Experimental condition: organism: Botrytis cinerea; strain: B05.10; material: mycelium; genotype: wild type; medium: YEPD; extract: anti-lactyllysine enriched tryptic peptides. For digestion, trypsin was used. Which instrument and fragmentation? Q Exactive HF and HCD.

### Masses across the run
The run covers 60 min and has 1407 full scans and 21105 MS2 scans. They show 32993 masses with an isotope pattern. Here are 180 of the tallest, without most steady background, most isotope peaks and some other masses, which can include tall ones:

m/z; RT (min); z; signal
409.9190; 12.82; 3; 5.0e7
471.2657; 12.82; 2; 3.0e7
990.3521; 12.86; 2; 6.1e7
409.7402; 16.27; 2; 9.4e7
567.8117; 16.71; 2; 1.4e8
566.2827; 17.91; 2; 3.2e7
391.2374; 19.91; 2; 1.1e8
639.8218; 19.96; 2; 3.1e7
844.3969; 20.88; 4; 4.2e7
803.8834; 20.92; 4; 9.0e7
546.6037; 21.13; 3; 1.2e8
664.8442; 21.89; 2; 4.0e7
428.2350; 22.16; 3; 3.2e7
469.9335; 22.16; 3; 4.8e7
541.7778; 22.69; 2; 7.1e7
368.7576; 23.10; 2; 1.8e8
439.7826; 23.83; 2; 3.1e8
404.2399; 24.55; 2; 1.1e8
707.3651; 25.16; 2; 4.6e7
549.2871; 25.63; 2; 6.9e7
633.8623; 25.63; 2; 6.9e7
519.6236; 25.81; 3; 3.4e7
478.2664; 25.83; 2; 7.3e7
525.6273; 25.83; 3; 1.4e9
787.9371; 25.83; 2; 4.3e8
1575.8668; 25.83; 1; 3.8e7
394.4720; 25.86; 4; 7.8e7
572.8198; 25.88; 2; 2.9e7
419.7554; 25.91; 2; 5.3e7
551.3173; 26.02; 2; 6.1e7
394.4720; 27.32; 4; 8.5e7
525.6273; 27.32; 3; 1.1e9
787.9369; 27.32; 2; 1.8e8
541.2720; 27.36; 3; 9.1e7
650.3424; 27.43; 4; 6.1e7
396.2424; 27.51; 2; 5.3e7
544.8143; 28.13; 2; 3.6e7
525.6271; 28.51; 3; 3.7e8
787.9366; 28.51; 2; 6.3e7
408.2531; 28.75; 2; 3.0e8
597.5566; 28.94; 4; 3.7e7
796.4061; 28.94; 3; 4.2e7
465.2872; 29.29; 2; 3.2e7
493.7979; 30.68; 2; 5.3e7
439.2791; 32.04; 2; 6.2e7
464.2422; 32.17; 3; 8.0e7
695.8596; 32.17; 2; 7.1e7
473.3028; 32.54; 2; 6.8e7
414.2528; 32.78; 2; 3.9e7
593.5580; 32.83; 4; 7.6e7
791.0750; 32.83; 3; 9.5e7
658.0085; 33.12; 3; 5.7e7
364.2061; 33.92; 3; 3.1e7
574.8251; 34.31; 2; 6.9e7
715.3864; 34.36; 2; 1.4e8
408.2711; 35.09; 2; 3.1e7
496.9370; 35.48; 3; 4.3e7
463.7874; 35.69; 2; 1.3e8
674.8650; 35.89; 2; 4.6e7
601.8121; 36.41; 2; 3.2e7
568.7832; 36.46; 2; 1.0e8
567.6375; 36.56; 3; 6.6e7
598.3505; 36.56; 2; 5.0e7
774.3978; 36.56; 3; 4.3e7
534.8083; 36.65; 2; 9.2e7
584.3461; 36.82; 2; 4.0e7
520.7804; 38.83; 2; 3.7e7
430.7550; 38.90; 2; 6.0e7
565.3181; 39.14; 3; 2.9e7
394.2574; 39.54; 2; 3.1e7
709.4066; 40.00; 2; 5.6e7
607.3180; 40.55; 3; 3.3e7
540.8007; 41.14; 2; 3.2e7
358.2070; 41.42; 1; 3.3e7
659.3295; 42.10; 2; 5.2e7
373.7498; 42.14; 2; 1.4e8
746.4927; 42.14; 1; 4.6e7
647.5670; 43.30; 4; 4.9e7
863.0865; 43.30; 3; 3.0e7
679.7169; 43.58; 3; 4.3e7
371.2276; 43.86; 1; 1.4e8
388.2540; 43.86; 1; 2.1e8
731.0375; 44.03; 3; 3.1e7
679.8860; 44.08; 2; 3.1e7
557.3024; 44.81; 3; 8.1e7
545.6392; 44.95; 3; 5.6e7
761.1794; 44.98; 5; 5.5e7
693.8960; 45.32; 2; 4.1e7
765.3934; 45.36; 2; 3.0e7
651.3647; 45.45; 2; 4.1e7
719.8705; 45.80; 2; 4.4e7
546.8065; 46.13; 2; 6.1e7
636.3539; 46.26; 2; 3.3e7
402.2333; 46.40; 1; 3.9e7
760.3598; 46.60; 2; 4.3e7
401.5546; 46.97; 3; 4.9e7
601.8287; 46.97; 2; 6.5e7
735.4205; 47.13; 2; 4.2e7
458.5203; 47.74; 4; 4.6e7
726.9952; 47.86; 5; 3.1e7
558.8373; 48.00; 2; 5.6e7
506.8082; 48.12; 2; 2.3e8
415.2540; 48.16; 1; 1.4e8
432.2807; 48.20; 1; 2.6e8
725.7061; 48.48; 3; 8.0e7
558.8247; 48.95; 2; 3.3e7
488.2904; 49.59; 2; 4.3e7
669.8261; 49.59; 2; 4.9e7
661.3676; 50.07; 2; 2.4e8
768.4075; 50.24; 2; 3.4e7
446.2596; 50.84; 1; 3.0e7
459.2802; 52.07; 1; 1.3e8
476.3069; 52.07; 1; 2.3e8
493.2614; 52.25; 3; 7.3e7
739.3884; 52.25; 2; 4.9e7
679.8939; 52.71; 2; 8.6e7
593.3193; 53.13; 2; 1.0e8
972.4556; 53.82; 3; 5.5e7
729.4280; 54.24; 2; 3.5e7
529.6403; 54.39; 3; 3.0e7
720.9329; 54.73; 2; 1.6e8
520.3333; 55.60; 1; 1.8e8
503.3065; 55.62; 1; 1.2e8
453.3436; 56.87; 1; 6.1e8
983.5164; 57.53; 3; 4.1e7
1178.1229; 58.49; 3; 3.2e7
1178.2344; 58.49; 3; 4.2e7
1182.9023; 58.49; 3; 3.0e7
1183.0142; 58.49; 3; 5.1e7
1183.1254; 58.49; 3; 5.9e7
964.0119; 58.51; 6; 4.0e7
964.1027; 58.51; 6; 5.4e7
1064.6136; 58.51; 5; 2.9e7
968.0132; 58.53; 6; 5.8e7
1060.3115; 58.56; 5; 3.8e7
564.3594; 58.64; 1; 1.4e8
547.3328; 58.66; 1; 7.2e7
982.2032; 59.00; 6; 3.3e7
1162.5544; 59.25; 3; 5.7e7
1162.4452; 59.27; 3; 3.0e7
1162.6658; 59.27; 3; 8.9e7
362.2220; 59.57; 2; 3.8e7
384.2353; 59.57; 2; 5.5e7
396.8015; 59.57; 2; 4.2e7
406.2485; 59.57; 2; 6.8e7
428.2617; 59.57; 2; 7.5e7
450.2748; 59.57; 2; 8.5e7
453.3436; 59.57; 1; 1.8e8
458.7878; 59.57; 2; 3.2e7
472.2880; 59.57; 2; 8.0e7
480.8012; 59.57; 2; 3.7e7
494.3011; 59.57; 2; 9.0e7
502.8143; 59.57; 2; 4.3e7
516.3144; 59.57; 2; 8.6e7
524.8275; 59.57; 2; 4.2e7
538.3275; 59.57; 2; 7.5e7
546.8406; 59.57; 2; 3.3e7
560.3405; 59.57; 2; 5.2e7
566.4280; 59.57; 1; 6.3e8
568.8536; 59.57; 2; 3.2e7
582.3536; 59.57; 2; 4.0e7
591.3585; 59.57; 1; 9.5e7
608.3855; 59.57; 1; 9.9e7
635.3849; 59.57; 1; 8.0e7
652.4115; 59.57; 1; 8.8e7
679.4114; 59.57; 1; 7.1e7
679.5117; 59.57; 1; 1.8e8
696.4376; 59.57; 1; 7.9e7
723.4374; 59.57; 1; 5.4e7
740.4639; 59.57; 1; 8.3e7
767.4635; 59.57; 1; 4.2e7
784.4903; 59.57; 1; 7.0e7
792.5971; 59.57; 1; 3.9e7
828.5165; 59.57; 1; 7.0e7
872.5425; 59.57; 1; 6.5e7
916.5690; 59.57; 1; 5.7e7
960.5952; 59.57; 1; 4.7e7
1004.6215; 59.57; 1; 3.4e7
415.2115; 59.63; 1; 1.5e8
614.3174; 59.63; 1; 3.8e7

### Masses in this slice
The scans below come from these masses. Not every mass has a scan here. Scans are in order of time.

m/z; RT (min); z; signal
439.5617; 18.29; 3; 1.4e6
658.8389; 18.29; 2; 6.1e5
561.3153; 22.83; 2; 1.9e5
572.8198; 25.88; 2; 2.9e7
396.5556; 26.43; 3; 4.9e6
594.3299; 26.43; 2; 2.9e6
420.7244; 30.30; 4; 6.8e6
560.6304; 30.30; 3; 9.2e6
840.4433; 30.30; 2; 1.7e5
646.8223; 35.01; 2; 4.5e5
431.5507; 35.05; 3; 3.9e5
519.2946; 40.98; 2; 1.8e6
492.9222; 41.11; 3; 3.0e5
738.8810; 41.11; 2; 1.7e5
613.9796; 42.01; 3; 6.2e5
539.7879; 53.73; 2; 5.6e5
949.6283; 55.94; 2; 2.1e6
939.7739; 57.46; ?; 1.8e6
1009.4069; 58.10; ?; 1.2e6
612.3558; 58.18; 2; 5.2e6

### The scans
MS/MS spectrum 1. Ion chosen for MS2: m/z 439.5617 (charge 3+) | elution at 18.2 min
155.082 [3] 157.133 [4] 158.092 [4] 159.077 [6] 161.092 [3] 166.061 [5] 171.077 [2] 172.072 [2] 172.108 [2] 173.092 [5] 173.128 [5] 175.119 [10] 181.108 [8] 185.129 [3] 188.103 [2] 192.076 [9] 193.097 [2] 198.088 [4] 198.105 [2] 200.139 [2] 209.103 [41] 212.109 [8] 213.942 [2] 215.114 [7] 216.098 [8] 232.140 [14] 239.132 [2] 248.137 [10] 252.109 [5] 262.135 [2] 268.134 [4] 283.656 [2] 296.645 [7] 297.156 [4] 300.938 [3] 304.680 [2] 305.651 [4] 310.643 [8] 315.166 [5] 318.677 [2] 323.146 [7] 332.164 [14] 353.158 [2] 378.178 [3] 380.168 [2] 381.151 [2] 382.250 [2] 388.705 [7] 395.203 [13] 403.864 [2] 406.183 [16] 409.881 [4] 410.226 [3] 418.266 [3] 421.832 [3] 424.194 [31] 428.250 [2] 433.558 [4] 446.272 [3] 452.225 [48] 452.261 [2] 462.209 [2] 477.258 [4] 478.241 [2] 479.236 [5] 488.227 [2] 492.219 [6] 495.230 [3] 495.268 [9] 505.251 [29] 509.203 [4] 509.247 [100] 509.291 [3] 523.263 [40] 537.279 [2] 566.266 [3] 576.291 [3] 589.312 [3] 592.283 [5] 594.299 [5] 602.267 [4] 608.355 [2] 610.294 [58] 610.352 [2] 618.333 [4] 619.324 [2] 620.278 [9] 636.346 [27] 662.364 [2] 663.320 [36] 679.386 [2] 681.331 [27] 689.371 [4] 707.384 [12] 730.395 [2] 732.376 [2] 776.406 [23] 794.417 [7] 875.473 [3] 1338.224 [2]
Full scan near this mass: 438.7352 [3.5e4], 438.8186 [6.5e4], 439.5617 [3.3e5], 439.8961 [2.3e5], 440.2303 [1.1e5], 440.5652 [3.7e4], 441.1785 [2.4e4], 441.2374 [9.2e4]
Best candidate: AHNTVLATGGYGR
Reliability: 99%
Fragment matches: 155.082 internal-AT-H2O, 157.133 internal-LA-CO, 158.092 y1-NH3+, 159.077 internal-TG, 173.092 internal-AT, 175.119 y1+, 181.108 a2+, 185.129 internal-LA, 188.103 internal-NT-CO, 198.088 internal-NT-H2O, 198.105 y3++, 209.103 b2+, 215.114 y2-NH3+, 216.098 internal-NT, 232.140 y2+, 252.109 internal-HN, 262.135 b5++, 296.645 y6-H2O++, 297.156 internal-NTV-H2O, 305.651 y6++, 315.166 internal-NTV, 318.677 b6++, 323.146 b3+, 332.164 y7-H2O++, 353.158 internal-HNT, 378.178 y3-NH3+, 388.705 y8-H2O++, 395.203 y3+, 406.183 b4-H2O+, 424.194 b4+, 428.250 internal-NTVL, 433.558 prec-H2O+++, 452.225 y4+, 492.219 y5-NH3+, 495.268 a5+, 505.251 b5-H2O+, 509.247 y5+, 523.263 b5+, 592.283 y6-H2O+, 608.355 a6+, 610.294 y6+, 618.333 b6-H2O+, 619.324 b6-NH3+, 636.346 b6+, 663.320 y7-H2O+, 679.386 a7+, 681.331 y7+, 689.371 b7-H2O+, 707.384 b7+, 776.406 y8-H2O+, 794.417 y8+, 875.473 y9-H2O+

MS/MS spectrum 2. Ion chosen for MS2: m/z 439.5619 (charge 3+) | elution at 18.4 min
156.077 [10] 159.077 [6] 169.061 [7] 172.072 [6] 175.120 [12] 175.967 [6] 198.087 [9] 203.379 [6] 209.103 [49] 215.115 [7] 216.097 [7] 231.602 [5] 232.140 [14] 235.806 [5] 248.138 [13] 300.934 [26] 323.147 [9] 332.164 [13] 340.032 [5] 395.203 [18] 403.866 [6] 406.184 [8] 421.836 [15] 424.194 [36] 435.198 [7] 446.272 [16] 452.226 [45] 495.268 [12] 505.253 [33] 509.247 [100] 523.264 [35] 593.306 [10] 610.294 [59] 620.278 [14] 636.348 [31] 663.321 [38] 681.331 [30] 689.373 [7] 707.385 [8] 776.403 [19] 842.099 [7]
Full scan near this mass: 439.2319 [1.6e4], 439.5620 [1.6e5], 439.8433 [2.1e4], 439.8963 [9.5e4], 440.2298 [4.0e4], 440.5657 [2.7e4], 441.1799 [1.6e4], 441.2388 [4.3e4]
Same precursor as scan 1 and at about the same time. Recurring here: scan 1's b7+, y1+, y2+, y3+, y4+, y5+, y6+ and y7+.
Best candidate: AHNTVLATGGYGR
Reliability: 99%
Fragment matches: 159.077 internal-TG, 175.120 y1+, 198.087 internal-NT-H2O, 209.103 b2+, 215.115 y2-NH3+, 216.097 internal-NT, 232.140 y2+, 323.147 b3+, 332.164 y7-H2O++, 395.203 y3+, 406.184 b4-H2O+, 424.194 b4+, 435.198 y4-NH3+, 452.226 y4+, 495.268 a5+, 505.253 b5-H2O+, 509.247 y5+, 523.264 b5+, 610.294 y6+, 636.348 b6+, 663.321 y7-H2O+, 681.331 y7+, 689.373 b7-H2O+, 707.385 b7+, 776.403 y8-H2O+

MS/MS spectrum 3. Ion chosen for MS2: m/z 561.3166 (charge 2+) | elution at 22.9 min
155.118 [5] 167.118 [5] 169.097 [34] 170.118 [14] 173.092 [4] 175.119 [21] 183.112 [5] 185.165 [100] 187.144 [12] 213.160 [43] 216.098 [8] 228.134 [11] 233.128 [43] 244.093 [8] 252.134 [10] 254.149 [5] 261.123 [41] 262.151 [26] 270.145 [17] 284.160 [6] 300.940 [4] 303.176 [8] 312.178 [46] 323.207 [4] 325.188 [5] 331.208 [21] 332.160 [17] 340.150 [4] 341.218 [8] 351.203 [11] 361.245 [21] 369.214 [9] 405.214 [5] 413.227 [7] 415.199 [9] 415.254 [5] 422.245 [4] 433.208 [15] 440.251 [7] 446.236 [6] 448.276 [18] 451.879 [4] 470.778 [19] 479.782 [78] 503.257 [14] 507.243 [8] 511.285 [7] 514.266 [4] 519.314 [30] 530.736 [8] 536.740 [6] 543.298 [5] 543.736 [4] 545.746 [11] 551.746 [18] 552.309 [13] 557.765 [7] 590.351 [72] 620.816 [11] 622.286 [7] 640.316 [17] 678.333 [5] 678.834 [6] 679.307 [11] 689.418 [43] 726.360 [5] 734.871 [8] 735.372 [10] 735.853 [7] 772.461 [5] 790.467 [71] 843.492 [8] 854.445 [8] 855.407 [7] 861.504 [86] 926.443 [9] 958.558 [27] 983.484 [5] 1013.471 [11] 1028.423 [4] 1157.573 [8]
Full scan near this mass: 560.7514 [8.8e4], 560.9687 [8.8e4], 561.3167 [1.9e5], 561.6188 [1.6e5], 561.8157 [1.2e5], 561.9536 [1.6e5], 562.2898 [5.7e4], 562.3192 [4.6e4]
Best candidate: YPATVAASK(hib)K
Reliability: 85%
Fragment matches: 169.097 internal-PA, 173.092 internal-AT, 233.128 a2+, 252.134 internal-PAT-H2O, 261.123 b2+, 270.145 internal-PAT, 332.160 b3+, 361.245 y2+, 369.214 internal-PATV, 405.214 a4+, 415.199 b4-H2O+, 433.208 b4+, 440.251 internal-PATVA, 448.276 y3+, 470.778 y9-H2O++, 479.782 y9++, 511.285 internal-PATVAA, 514.266 b5-H2O+, 519.314 y4+, 552.309 prec-H2O++, 590.351 y5+, 689.418 y6+, 772.461 y7-H2O+, 790.467 y7+, 843.492 y8-H2O+, 861.504 y8+, 958.558 y9+

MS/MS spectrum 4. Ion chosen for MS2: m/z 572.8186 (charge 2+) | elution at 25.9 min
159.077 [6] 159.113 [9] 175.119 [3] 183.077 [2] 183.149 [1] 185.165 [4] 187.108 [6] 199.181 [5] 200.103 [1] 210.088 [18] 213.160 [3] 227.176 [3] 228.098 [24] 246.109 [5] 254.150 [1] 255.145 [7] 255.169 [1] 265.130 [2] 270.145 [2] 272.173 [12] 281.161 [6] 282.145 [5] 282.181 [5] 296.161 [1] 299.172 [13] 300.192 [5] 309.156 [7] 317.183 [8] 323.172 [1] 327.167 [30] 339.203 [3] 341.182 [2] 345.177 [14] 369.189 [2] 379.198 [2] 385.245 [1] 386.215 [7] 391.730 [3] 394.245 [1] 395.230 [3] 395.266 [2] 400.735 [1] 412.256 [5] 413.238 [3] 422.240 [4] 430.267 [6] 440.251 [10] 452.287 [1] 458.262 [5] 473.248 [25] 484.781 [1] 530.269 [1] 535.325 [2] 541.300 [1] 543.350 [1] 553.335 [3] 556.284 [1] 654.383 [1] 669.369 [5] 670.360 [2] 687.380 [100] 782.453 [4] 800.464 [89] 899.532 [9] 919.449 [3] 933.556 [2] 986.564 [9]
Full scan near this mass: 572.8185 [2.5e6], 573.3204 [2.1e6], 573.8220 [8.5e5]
Best candidate: GTSVILTSNPR
Reliability: 50%
Alternatives: GTSVIITSNPR - 50%
Fragment matches for the first candidate: 159.077 b2+, 159.113 internal-SV-CO, 175.119 y1+, 185.165 internal-VI-CO, 187.108 internal-SV, 199.181 internal-IL-CO, 213.160 internal-VI, 227.176 internal-IL, 228.098 b3-H2O+, 246.109 b3+, 255.145 y2-NH3+, 272.173 y2+, 282.181 internal-SVI-H2O, 300.192 internal-SVI, 317.183 a4+, 327.167 b4-H2O+, 345.177 b4+, 369.189 y3-NH3+, 386.215 y3+, 391.730 y7-H2O++, 400.735 y7++, 430.267 a5+, 440.251 b5-H2O+, 458.262 b5+, 473.248 y4+, 484.781 y9-H2O++, 553.335 b6-H2O+, 556.284 y5-H2O+, 654.383 b7-H2O+, 669.369 y6-H2O+, 687.380 y6+, 782.453 y7-H2O+, 800.464 y7+, 899.532 y8+, 986.564 y9+

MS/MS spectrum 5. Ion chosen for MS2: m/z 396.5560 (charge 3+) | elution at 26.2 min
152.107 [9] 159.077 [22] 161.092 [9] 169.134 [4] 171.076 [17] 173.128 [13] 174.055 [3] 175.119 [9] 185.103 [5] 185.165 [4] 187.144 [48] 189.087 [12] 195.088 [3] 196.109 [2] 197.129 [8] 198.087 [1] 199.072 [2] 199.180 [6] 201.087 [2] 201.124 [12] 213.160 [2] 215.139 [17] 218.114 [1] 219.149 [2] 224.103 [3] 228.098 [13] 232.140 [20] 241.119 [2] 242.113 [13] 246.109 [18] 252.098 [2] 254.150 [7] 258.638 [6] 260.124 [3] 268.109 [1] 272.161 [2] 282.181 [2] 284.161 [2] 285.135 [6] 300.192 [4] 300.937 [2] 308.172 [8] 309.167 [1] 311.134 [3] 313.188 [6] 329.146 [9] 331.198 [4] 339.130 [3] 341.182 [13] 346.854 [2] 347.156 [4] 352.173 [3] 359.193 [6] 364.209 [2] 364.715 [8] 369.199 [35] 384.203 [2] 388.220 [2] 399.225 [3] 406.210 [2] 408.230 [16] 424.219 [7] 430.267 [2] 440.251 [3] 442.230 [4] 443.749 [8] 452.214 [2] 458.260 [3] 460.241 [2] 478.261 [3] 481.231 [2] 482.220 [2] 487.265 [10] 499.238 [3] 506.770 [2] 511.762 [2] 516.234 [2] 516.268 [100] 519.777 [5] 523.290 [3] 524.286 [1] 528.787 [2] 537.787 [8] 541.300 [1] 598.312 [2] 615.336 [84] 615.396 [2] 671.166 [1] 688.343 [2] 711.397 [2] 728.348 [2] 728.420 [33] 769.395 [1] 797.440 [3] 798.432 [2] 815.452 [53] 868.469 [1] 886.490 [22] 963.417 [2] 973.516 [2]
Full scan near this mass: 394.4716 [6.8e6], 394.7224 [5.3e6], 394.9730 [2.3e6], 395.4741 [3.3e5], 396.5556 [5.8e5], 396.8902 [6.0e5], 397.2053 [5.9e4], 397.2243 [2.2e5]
Best candidate: ITSASLVFHGR
Reliability: 99%
Fragment matches: 159.077 internal-SA, 161.092 internal-TS-CO, 171.076 internal-TS-H2O, 173.128 internal-SL-CO, 175.119 y1+, 185.103 y3++, 185.165 internal-LV-CO, 187.144 a2+, 189.087 internal-TS, 195.088 internal-HG, 197.129 b2-H2O+, 201.124 internal-SL, 213.160 internal-LV, 215.139 b2+, 228.098 internal-SAS-H2O, 232.140 y2+, 242.113 internal-TSA-H2O, 246.109 internal-SAS, 254.150 internal-ASL-H2O, 258.638 y4++, 260.124 internal-TSA, 272.161 internal-ASL, 282.181 internal-SLV-H2O, 284.161 b3-H2O+, 285.135 internal-FH, 300.192 internal-SLV, 308.172 y5++, 347.156 internal-TSAS, 352.173 y3-NH3+, 359.193 internal-SASL, 364.715 y6++, 369.199 y3+, 384.203 internal-VFH, 399.225 y7-H2O++, 408.230 y7++, 442.230 b5-H2O+, 443.749 y8++, 460.241 b5+, 478.261 y9-H2O++, 487.265 y9++, 499.238 y4-NH3+, 516.268 y4+, 528.787 y10-H2O++, 537.787 y10++, 598.312 y5-NH3+, 615.336 y5+, 711.397 y6-NH3+, 728.420 y6+, 797.440 y7-H2O+, 798.432 y7-NH3+, 815.452 y7+, 886.490 y8+, 973.516 y9+

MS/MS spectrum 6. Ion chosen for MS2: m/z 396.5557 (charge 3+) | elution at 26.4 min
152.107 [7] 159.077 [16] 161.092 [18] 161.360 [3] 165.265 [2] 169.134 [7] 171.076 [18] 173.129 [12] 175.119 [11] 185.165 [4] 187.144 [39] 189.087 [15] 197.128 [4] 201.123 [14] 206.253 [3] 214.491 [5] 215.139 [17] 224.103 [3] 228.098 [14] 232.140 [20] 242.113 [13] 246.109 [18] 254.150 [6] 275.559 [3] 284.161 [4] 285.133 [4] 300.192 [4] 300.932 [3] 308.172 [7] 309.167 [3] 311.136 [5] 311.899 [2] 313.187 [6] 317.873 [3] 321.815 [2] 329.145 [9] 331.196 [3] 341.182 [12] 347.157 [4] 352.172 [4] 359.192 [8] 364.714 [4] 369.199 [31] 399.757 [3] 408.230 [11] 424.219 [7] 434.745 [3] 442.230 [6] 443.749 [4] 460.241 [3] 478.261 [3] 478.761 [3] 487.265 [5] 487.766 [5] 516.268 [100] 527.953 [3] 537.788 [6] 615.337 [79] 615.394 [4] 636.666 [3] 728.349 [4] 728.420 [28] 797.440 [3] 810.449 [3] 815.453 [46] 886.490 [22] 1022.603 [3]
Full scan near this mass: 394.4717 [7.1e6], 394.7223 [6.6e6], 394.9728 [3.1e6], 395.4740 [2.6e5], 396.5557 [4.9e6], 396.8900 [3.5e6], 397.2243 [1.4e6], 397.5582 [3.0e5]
Same precursor as scan 5 and at about the same time. The peaks in common include scan 5's y6+, y6++, y7+, y7++, y8+, y8++, y9++ and y10++.
Best candidate: ITSASLVFHGR
Reliability: 99%
Fragment matches: 159.077 internal-SA, 161.092 internal-TS-CO, 171.076 internal-TS-H2O, 173.129 internal-SL-CO, 175.119 y1+, 187.144 a2+, 189.087 internal-TS, 197.128 b2-H2O+, 201.123 internal-SL, 215.139 b2+, 228.098 internal-SAS-H2O, 232.140 y2+, 246.109 internal-SAS, 284.161 b3-H2O+, 285.133 internal-FH, 300.192 internal-SLV, 308.172 y5++, 347.157 internal-TSAS, 352.172 y3-NH3+, 359.192 internal-SASL, 364.714 y6++, 369.199 y3+, 408.230 y7++, 434.745 y8-H2O++, 442.230 b5-H2O+, 443.749 y8++, 460.241 b5+, 478.261 y9-H2O++, 478.761 b9++, 487.265 y9++, 487.766 y9++ iso1, 516.268 y4+, 537.788 y10++, 615.337 y5+, 728.420 y6+, 797.440 y7-H2O+, 815.453 y7+, 886.490 y8+

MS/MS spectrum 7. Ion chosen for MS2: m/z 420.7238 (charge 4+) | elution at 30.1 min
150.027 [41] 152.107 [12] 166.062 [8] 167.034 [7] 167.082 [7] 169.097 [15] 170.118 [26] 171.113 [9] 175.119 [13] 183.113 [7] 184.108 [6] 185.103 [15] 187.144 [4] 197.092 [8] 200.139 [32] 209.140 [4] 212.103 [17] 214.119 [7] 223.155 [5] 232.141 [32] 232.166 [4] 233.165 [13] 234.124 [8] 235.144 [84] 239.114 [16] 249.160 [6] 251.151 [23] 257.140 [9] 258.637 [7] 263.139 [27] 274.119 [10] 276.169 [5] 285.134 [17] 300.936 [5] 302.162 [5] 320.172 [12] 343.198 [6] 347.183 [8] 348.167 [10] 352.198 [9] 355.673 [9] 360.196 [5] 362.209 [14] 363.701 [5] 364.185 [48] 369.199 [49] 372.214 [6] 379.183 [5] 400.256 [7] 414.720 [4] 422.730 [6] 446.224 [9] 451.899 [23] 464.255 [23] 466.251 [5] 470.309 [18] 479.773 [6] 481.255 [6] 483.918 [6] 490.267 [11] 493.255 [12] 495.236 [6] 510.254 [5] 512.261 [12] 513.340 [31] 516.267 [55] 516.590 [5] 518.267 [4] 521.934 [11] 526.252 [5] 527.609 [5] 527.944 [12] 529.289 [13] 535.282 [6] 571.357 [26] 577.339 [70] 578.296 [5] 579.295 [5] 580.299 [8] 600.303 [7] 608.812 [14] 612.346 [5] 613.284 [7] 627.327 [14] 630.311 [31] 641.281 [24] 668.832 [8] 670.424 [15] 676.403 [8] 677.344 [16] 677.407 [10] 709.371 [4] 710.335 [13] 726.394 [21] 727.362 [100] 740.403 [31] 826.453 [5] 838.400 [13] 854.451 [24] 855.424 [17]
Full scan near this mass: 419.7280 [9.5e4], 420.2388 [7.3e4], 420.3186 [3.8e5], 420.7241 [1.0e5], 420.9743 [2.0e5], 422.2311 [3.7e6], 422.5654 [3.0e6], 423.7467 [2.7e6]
Best candidate: VNLHFK(hib)QPNFHGR
Reliability: 90%
Fragment matches: 175.119 y1+, 185.103 y3++, 197.092 b2-NH3+, 214.119 b2+, 232.141 y2+, 258.637 y4++, 355.673 y6-NH3++, 364.185 y6++, 369.199 y3+, 451.899 y10+++, 490.267 internal-FK(hib)Q, 512.261 internal-NLHF, 516.267 y4+, 527.609 y12+++, 535.282 y8++, 600.303 y9-NH3++, 608.812 y9++, 613.284 y5-NH3+, 627.327 internal-HFK(hib)Q, 630.311 y5+, 668.832 y10-NH3++, 677.344 y10++, 710.335 y6-NH3+, 727.362 y6+, 838.400 y7-NH3+, 855.424 y7+

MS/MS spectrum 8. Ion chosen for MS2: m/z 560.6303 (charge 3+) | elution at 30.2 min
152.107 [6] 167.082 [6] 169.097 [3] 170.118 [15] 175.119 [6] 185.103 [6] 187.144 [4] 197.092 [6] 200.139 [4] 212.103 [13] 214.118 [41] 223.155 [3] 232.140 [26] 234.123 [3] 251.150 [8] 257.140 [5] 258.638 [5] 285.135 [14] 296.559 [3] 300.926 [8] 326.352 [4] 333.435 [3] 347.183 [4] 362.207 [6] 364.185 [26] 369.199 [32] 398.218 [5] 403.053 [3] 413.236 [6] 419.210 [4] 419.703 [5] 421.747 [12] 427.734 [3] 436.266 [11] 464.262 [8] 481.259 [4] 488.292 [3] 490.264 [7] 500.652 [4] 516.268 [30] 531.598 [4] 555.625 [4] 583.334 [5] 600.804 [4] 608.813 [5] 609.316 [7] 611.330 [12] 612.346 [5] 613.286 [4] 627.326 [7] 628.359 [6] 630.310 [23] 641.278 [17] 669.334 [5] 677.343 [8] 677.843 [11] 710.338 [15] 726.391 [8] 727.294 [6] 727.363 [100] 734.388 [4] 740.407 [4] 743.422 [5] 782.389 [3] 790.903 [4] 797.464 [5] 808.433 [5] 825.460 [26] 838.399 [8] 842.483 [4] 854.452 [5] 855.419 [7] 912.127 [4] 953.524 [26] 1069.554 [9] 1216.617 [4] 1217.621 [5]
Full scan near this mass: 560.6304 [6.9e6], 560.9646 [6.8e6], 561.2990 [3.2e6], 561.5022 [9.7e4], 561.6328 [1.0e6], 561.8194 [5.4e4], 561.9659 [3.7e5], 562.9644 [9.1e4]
The same neutral mass as scan 7, at another charge and at about the same time. The peaks in common include that scan's y4+, y4++, y5+, y6+, y6++, y7+, y9++ and y10++.
Best candidate: VNLHFK(hib)QPNFHGR
Reliability: 90%
Fragment matches: 175.119 y1+, 185.103 y3++, 197.092 b2-NH3+, 212.103 internal-PN, 214.118 b2+, 223.155 internal-LH-CO, 232.140 y2+, 251.150 internal-LH, 257.140 internal-HF-CO, 258.638 y4++, 285.135 internal-HF, 362.207 internal-FK(hib), 364.185 y6++, 369.199 y3+, 398.218 internal-LHF, 413.236 b6++, 419.703 y7-NH3++, 436.266 a4+, 464.262 b4+, 490.264 internal-FK(hib)Q, 516.268 y4+, 583.334 a5+, 608.813 y9++, 609.316 y9++ iso1, 611.330 b5+, 612.346 internal-LHFK(hib), 613.286 y5-NH3+, 627.326 internal-HFK(hib)Q, 630.310 y5+, 677.343 y10++, 677.843 y10++ iso1, 710.338 y6-NH3+, 727.363 y6+, 782.389 y12-NH3++, 790.903 y12++, 797.464 a6+, 808.433 b6-NH3+, 825.460 b6+, 838.399 y7-NH3+, 855.419 y7+, 953.524 b7+, 1069.554 y8+, 1216.617 y9+, 1217.621 y9+ iso1

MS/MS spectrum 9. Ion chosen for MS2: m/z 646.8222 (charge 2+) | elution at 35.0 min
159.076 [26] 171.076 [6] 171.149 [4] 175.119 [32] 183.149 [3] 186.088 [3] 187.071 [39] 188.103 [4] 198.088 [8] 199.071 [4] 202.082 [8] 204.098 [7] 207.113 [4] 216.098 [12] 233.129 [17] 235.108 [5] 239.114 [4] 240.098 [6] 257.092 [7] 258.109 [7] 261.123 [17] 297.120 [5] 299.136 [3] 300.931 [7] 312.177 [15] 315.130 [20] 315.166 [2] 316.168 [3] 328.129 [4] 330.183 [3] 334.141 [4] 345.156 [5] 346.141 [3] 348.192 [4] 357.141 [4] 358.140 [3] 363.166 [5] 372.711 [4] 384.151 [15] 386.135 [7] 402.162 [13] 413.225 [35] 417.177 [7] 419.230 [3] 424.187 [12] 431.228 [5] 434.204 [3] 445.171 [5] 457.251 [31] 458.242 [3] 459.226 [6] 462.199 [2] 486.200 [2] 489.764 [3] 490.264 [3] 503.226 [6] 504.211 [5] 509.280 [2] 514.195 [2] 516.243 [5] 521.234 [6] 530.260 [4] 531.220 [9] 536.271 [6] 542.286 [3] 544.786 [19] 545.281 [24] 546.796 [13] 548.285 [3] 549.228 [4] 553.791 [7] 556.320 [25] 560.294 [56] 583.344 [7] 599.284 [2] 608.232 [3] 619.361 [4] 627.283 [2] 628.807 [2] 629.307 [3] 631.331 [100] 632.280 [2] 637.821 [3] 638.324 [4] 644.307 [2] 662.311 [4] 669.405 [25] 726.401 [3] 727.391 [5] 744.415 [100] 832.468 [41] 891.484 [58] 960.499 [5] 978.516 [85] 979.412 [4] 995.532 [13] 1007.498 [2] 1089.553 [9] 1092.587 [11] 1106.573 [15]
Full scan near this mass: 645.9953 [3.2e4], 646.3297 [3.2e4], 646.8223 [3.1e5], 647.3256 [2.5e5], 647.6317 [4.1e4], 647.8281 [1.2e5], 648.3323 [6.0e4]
Best candidate: GEQSFLAFTHR
Reliability: 99%
Fragment matches: 159.076 a2+, 175.119 y1+, 187.071 b2+, 188.103 internal-QS-CO, 198.088 internal-QS-H2O, 207.113 internal-SF-CO, 216.098 internal-QS, 235.108 internal-SF, 239.114 internal-TH, 240.098 internal-EQ-H2O, 258.109 internal-EQ, 297.120 b3-H2O+, 312.177 y2+, 315.130 b3+, 316.168 y5++, 330.183 internal-SFL-H2O, 345.156 internal-QSF-H2O, 348.192 internal-SFL, 363.166 internal-QSF, 372.711 y6++, 384.151 b4-H2O+, 402.162 b4+, 413.225 y3+, 419.230 internal-SFLA, 489.764 y8++, 490.264 y8++ iso1, 521.234 a5+, 531.220 b5-H2O+, 542.286 y4-H2O+, 544.786 y9-H2O++, 545.281 y9-NH3++, 549.228 b5+, 553.791 y9++, 560.294 y4+, 631.331 y5+, 637.821 prec-H2O++, 644.307 b6-H2O+, 662.311 b6+, 726.401 y6-H2O+, 727.391 y6-NH3+, 744.415 y6+, 891.484 y7+, 960.499 y8-H2O+, 978.516 y8+, 1089.553 y9-NH3+, 1106.573 y9+

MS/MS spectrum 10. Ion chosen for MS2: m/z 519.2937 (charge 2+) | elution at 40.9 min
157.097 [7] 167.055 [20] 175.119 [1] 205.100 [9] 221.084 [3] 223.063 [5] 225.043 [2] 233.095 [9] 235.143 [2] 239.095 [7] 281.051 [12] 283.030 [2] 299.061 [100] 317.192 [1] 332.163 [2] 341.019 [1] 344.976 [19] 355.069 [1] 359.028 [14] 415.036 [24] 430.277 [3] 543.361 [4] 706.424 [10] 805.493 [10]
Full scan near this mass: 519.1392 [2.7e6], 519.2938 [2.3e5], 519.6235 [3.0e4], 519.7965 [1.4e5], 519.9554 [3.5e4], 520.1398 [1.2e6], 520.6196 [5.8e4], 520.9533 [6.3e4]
Best candidate: TMVYIIAAR
Reliability: 99%
Fragment matches: 175.119 y1+, 205.100 a2+, 233.095 b2+, 317.192 y3+, 332.163 b3+, 430.277 y4+, 543.361 y5+, 706.424 y6+, 805.493 y7+

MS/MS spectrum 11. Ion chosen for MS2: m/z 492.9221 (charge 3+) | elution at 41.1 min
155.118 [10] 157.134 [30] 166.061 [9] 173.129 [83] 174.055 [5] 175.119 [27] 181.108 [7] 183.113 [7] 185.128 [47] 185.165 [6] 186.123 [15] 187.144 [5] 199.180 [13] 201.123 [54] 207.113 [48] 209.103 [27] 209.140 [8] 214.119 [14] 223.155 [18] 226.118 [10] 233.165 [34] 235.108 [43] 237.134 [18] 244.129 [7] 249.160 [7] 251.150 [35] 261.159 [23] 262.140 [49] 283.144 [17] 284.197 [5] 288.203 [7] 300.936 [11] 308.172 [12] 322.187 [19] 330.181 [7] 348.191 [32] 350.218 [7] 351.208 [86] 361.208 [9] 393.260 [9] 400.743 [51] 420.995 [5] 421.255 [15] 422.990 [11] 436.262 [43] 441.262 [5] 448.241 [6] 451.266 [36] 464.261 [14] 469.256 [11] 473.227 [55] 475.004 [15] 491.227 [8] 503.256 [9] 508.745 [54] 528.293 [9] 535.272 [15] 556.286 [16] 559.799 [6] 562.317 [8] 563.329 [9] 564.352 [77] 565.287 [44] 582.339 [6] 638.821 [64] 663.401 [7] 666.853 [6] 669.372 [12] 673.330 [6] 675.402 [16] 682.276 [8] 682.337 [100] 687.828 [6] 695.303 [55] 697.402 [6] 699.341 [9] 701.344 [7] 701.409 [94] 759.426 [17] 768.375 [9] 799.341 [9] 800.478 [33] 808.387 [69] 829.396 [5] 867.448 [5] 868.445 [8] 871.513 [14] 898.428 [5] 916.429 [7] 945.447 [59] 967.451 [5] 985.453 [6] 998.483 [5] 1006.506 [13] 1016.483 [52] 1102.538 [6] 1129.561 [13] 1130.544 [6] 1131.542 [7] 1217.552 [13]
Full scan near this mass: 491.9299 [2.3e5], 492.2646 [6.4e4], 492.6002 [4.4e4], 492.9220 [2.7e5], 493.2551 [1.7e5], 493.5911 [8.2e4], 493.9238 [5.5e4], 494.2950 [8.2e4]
Best candidate: LSFLAHLC(cam)SSVDK
Reliability: 99%
Fragment matches: 157.134 internal-LA-CO, 173.129 a2+, 181.108 y3++, 183.113 b2-H2O+, 185.128 internal-LA, 201.123 b2+, 207.113 internal-SF-CO, 209.103 internal-AH, 223.155 internal-HL-CO, 233.165 internal-FL-CO, 235.108 internal-SF, 244.129 y2-H2O+, 251.150 internal-HL, 261.159 internal-FL, 262.140 y2+, 322.187 internal-LAH, 330.181 b3-H2O+, 348.191 b3+, 361.208 y3+, 448.241 y4+, 469.256 internal-FLAH, 473.227 y8++, 508.745 y9++, 535.272 y5+, 556.286 y10-H2O++, 565.287 y10++, 638.821 y11++, 669.372 b6+, 673.330 y12-H2O++, 682.337 y12++, 695.303 y6+, 808.387 y7+, 945.447 y8+, 1016.483 y9+, 1129.561 y10+

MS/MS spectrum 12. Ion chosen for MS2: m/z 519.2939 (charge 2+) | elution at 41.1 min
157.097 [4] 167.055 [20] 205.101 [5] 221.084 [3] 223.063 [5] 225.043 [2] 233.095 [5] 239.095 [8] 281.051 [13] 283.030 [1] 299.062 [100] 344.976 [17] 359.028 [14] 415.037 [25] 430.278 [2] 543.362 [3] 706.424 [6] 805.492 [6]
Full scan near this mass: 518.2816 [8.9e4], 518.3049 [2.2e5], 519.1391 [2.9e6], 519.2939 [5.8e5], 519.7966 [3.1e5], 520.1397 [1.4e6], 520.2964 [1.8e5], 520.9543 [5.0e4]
The same precursor as scan 10 and at about the same time. The peaks in common include scan 10's b2+, y4+, y5+, y6+ and y7+.
Best candidate: TMVYIIAAR
Reliability: 90%
Fragment matches: 205.101 a2+, 233.095 b2+, 430.278 y4+, 543.362 y5+, 706.424 y6+, 805.492 y7+

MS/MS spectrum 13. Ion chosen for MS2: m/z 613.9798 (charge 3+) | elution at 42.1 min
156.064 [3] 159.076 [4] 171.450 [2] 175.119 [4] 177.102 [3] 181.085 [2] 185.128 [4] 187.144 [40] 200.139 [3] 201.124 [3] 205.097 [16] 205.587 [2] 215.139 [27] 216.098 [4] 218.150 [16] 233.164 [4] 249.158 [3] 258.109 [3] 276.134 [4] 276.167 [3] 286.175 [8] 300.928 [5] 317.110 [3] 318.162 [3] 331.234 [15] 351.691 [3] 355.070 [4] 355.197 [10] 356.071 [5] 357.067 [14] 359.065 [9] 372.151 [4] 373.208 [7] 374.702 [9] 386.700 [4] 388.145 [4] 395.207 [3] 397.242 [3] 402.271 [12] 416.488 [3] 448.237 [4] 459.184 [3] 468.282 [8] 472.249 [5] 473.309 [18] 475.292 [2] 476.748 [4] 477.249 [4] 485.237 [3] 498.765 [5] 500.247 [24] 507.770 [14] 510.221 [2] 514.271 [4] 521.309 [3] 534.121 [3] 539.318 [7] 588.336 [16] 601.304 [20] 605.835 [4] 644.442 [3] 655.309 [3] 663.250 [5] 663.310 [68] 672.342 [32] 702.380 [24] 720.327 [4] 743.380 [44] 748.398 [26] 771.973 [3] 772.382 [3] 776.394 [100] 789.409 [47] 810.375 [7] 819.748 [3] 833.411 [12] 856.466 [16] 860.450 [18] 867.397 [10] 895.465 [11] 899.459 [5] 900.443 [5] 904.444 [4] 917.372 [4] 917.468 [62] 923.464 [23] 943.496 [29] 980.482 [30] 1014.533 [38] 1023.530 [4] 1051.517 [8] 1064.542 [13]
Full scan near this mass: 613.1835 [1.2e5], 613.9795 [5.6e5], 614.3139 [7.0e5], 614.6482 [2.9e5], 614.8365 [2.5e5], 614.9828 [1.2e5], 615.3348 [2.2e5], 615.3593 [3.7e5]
Best candidate: LRDDYLFGASNDAALAK
Reliability: 99%
Fragment matches: 159.076 internal-AS, 177.102 internal-FG-CO, 185.128 internal-AL, 200.139 y2-H2O+, 201.124 y2-NH3+, 205.097 internal-FG, 216.098 internal-GAS, 218.150 y2+, 258.109 internal-DAA, 276.134 internal-FGA, 317.110 internal-SND, 331.234 y3+, 351.691 y7++, 372.151 internal-NDAA, 386.700 y8-NH3++, 388.145 internal-ASND, 395.207 y8++, 402.271 y4+, 472.249 a4+, 473.309 y5+, 500.247 b4+, 588.336 y6+, 663.310 b5+, 702.380 y7+, 748.398 a6+, 772.382 y8-NH3+, 776.394 b6+, 789.409 y8+, 860.450 y9+, 895.465 a7+, 899.459 y10-H2O+, 900.443 y10-NH3+, 917.468 y10+, 923.464 b7+, 980.482 b8+, 1023.530 a9+, 1051.517 b9+, 1064.542 y11+

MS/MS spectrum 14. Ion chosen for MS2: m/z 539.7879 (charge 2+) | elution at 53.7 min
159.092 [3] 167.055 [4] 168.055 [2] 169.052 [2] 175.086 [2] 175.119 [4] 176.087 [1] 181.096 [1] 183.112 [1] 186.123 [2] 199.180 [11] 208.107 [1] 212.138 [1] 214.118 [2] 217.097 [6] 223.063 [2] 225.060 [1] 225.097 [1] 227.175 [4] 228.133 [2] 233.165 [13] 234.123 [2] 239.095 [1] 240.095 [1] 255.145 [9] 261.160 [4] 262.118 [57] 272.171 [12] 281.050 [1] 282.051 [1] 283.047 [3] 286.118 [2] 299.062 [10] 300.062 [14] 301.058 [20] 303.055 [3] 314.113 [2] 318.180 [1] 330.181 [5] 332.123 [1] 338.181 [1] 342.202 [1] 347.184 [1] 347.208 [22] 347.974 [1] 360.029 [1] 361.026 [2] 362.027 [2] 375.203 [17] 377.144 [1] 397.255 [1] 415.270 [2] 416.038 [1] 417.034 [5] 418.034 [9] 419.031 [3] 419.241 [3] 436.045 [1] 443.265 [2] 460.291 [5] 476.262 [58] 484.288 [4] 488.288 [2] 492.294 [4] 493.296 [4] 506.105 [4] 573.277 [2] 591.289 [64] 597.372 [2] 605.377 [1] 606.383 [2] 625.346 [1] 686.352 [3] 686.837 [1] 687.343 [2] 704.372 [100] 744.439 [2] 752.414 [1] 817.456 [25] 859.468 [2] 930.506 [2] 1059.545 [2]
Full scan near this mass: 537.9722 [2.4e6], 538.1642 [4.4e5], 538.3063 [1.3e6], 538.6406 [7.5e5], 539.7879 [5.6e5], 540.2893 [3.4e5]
Best candidate: GGFILDGFPR
Reliability: 99%
Fragment matches: 175.119 y1+, 199.180 internal-IL-CO, 227.175 internal-IL, 233.165 internal-FI-CO, 234.123 a3+, 255.145 y2-NH3+, 261.160 internal-FI, 262.118 b3+, 272.171 y2+, 318.180 internal-GFI, 342.202 internal-ILD, 347.208 a4+, 375.203 b4+, 419.241 y3+, 460.291 a5+, 476.262 y4+, 488.288 b5+, 573.277 y5-H2O+, 591.289 y5+, 687.343 y6-NH3+, 704.372 y6+, 817.456 y7+

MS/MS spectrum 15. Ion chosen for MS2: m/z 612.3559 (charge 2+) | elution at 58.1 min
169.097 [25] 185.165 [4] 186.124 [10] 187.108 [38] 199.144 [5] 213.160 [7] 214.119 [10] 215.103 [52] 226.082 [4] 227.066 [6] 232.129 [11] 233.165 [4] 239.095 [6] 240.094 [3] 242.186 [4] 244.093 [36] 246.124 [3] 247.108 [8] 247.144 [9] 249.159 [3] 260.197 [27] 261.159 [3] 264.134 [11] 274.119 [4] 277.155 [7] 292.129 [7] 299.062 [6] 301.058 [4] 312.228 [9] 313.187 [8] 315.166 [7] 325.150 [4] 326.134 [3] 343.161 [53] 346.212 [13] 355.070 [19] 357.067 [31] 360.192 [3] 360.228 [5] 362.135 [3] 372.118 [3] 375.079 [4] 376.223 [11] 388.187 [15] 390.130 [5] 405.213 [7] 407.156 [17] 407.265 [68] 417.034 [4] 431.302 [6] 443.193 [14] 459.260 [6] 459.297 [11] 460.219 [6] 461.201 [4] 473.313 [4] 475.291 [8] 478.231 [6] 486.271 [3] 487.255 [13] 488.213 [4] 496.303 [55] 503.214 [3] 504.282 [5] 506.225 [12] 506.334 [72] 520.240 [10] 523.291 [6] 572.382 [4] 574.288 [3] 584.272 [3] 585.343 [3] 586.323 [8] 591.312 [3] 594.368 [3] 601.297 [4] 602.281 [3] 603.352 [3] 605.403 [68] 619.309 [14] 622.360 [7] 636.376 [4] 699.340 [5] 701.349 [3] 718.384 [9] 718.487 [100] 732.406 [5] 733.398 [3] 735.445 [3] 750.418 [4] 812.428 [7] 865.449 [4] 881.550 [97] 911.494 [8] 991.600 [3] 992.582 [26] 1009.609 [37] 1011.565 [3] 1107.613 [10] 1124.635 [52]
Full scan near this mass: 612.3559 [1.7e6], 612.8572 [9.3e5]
Best candidate: VDQYLVVFLK
Reliability: 99%
Fragment matches: 185.165 internal-LV-CO, 187.108 a2+, 199.144 internal-VV, 213.160 internal-LV, 215.103 b2+, 233.165 internal-FL-CO, 242.186 y2-H2O+, 244.093 internal-DQ, 247.144 internal-VF, 249.159 internal-YL-CO, 260.197 y2+, 261.159 internal-FL, 264.134 internal-QY-CO, 277.155 internal-YL, 292.129 internal-QY, 312.228 internal-LVV, 315.166 a3+, 325.150 b3-H2O+, 326.134 b3-NH3+, 343.161 b3+, 346.212 internal-VVF, 360.228 internal-VFL, 376.223 internal-YLV, 405.213 internal-QYL, 407.156 internal-DQY, 407.265 y3+, 459.297 internal-LVVF, 475.291 internal-YLVV, 478.231 a4+, 488.213 b4-H2O+, 504.282 internal-QYLV, 506.225 b4+, 506.334 y4+, 520.240 internal-DQYL, 591.312 a5+, 601.297 b5-H2O+, 602.281 b5-NH3+, 603.352 prec-H2O++, 605.403 y5+, 619.309 b5+, 701.349 b6-NH3+, 718.384 b6+, 718.487 y6+, 881.550 y7+, 992.582 y8-NH3+, 1009.609 y8+, 1107.613 y9-NH3+, 1124.635 y9+

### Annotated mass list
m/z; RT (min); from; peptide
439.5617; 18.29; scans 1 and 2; AHNTVLATGGYGR
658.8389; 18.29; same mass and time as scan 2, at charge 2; AHNTVLATGGYGR
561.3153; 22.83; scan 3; YPATVAASK(hib)K
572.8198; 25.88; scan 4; GTSVILTSNPR (I or L uncertain)
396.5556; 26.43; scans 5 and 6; ITSASLVFHGR
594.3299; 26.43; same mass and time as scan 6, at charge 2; ITSASLVFHGR
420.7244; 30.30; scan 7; VNLHFK(hib)QPNFHGR
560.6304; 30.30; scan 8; VNLHFK(hib)QPNFHGR
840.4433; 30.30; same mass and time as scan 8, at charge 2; VNLHFK(hib)QPNFHGR
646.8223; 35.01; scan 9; GEQSFLAFTHR
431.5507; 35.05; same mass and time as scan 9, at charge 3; GEQSFLAFTHR
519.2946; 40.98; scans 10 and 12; TMVYIIAAR
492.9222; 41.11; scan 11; LSFLAHLC(cam)SSVDK
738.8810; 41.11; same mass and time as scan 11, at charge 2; LSFLAHLC(cam)SSVDK
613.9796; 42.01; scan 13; LRDDYLFGASNDAALAK
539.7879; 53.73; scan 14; GGFILDGFPR
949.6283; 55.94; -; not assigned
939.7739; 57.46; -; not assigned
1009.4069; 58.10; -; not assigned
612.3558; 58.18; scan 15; VDQYLVVFLK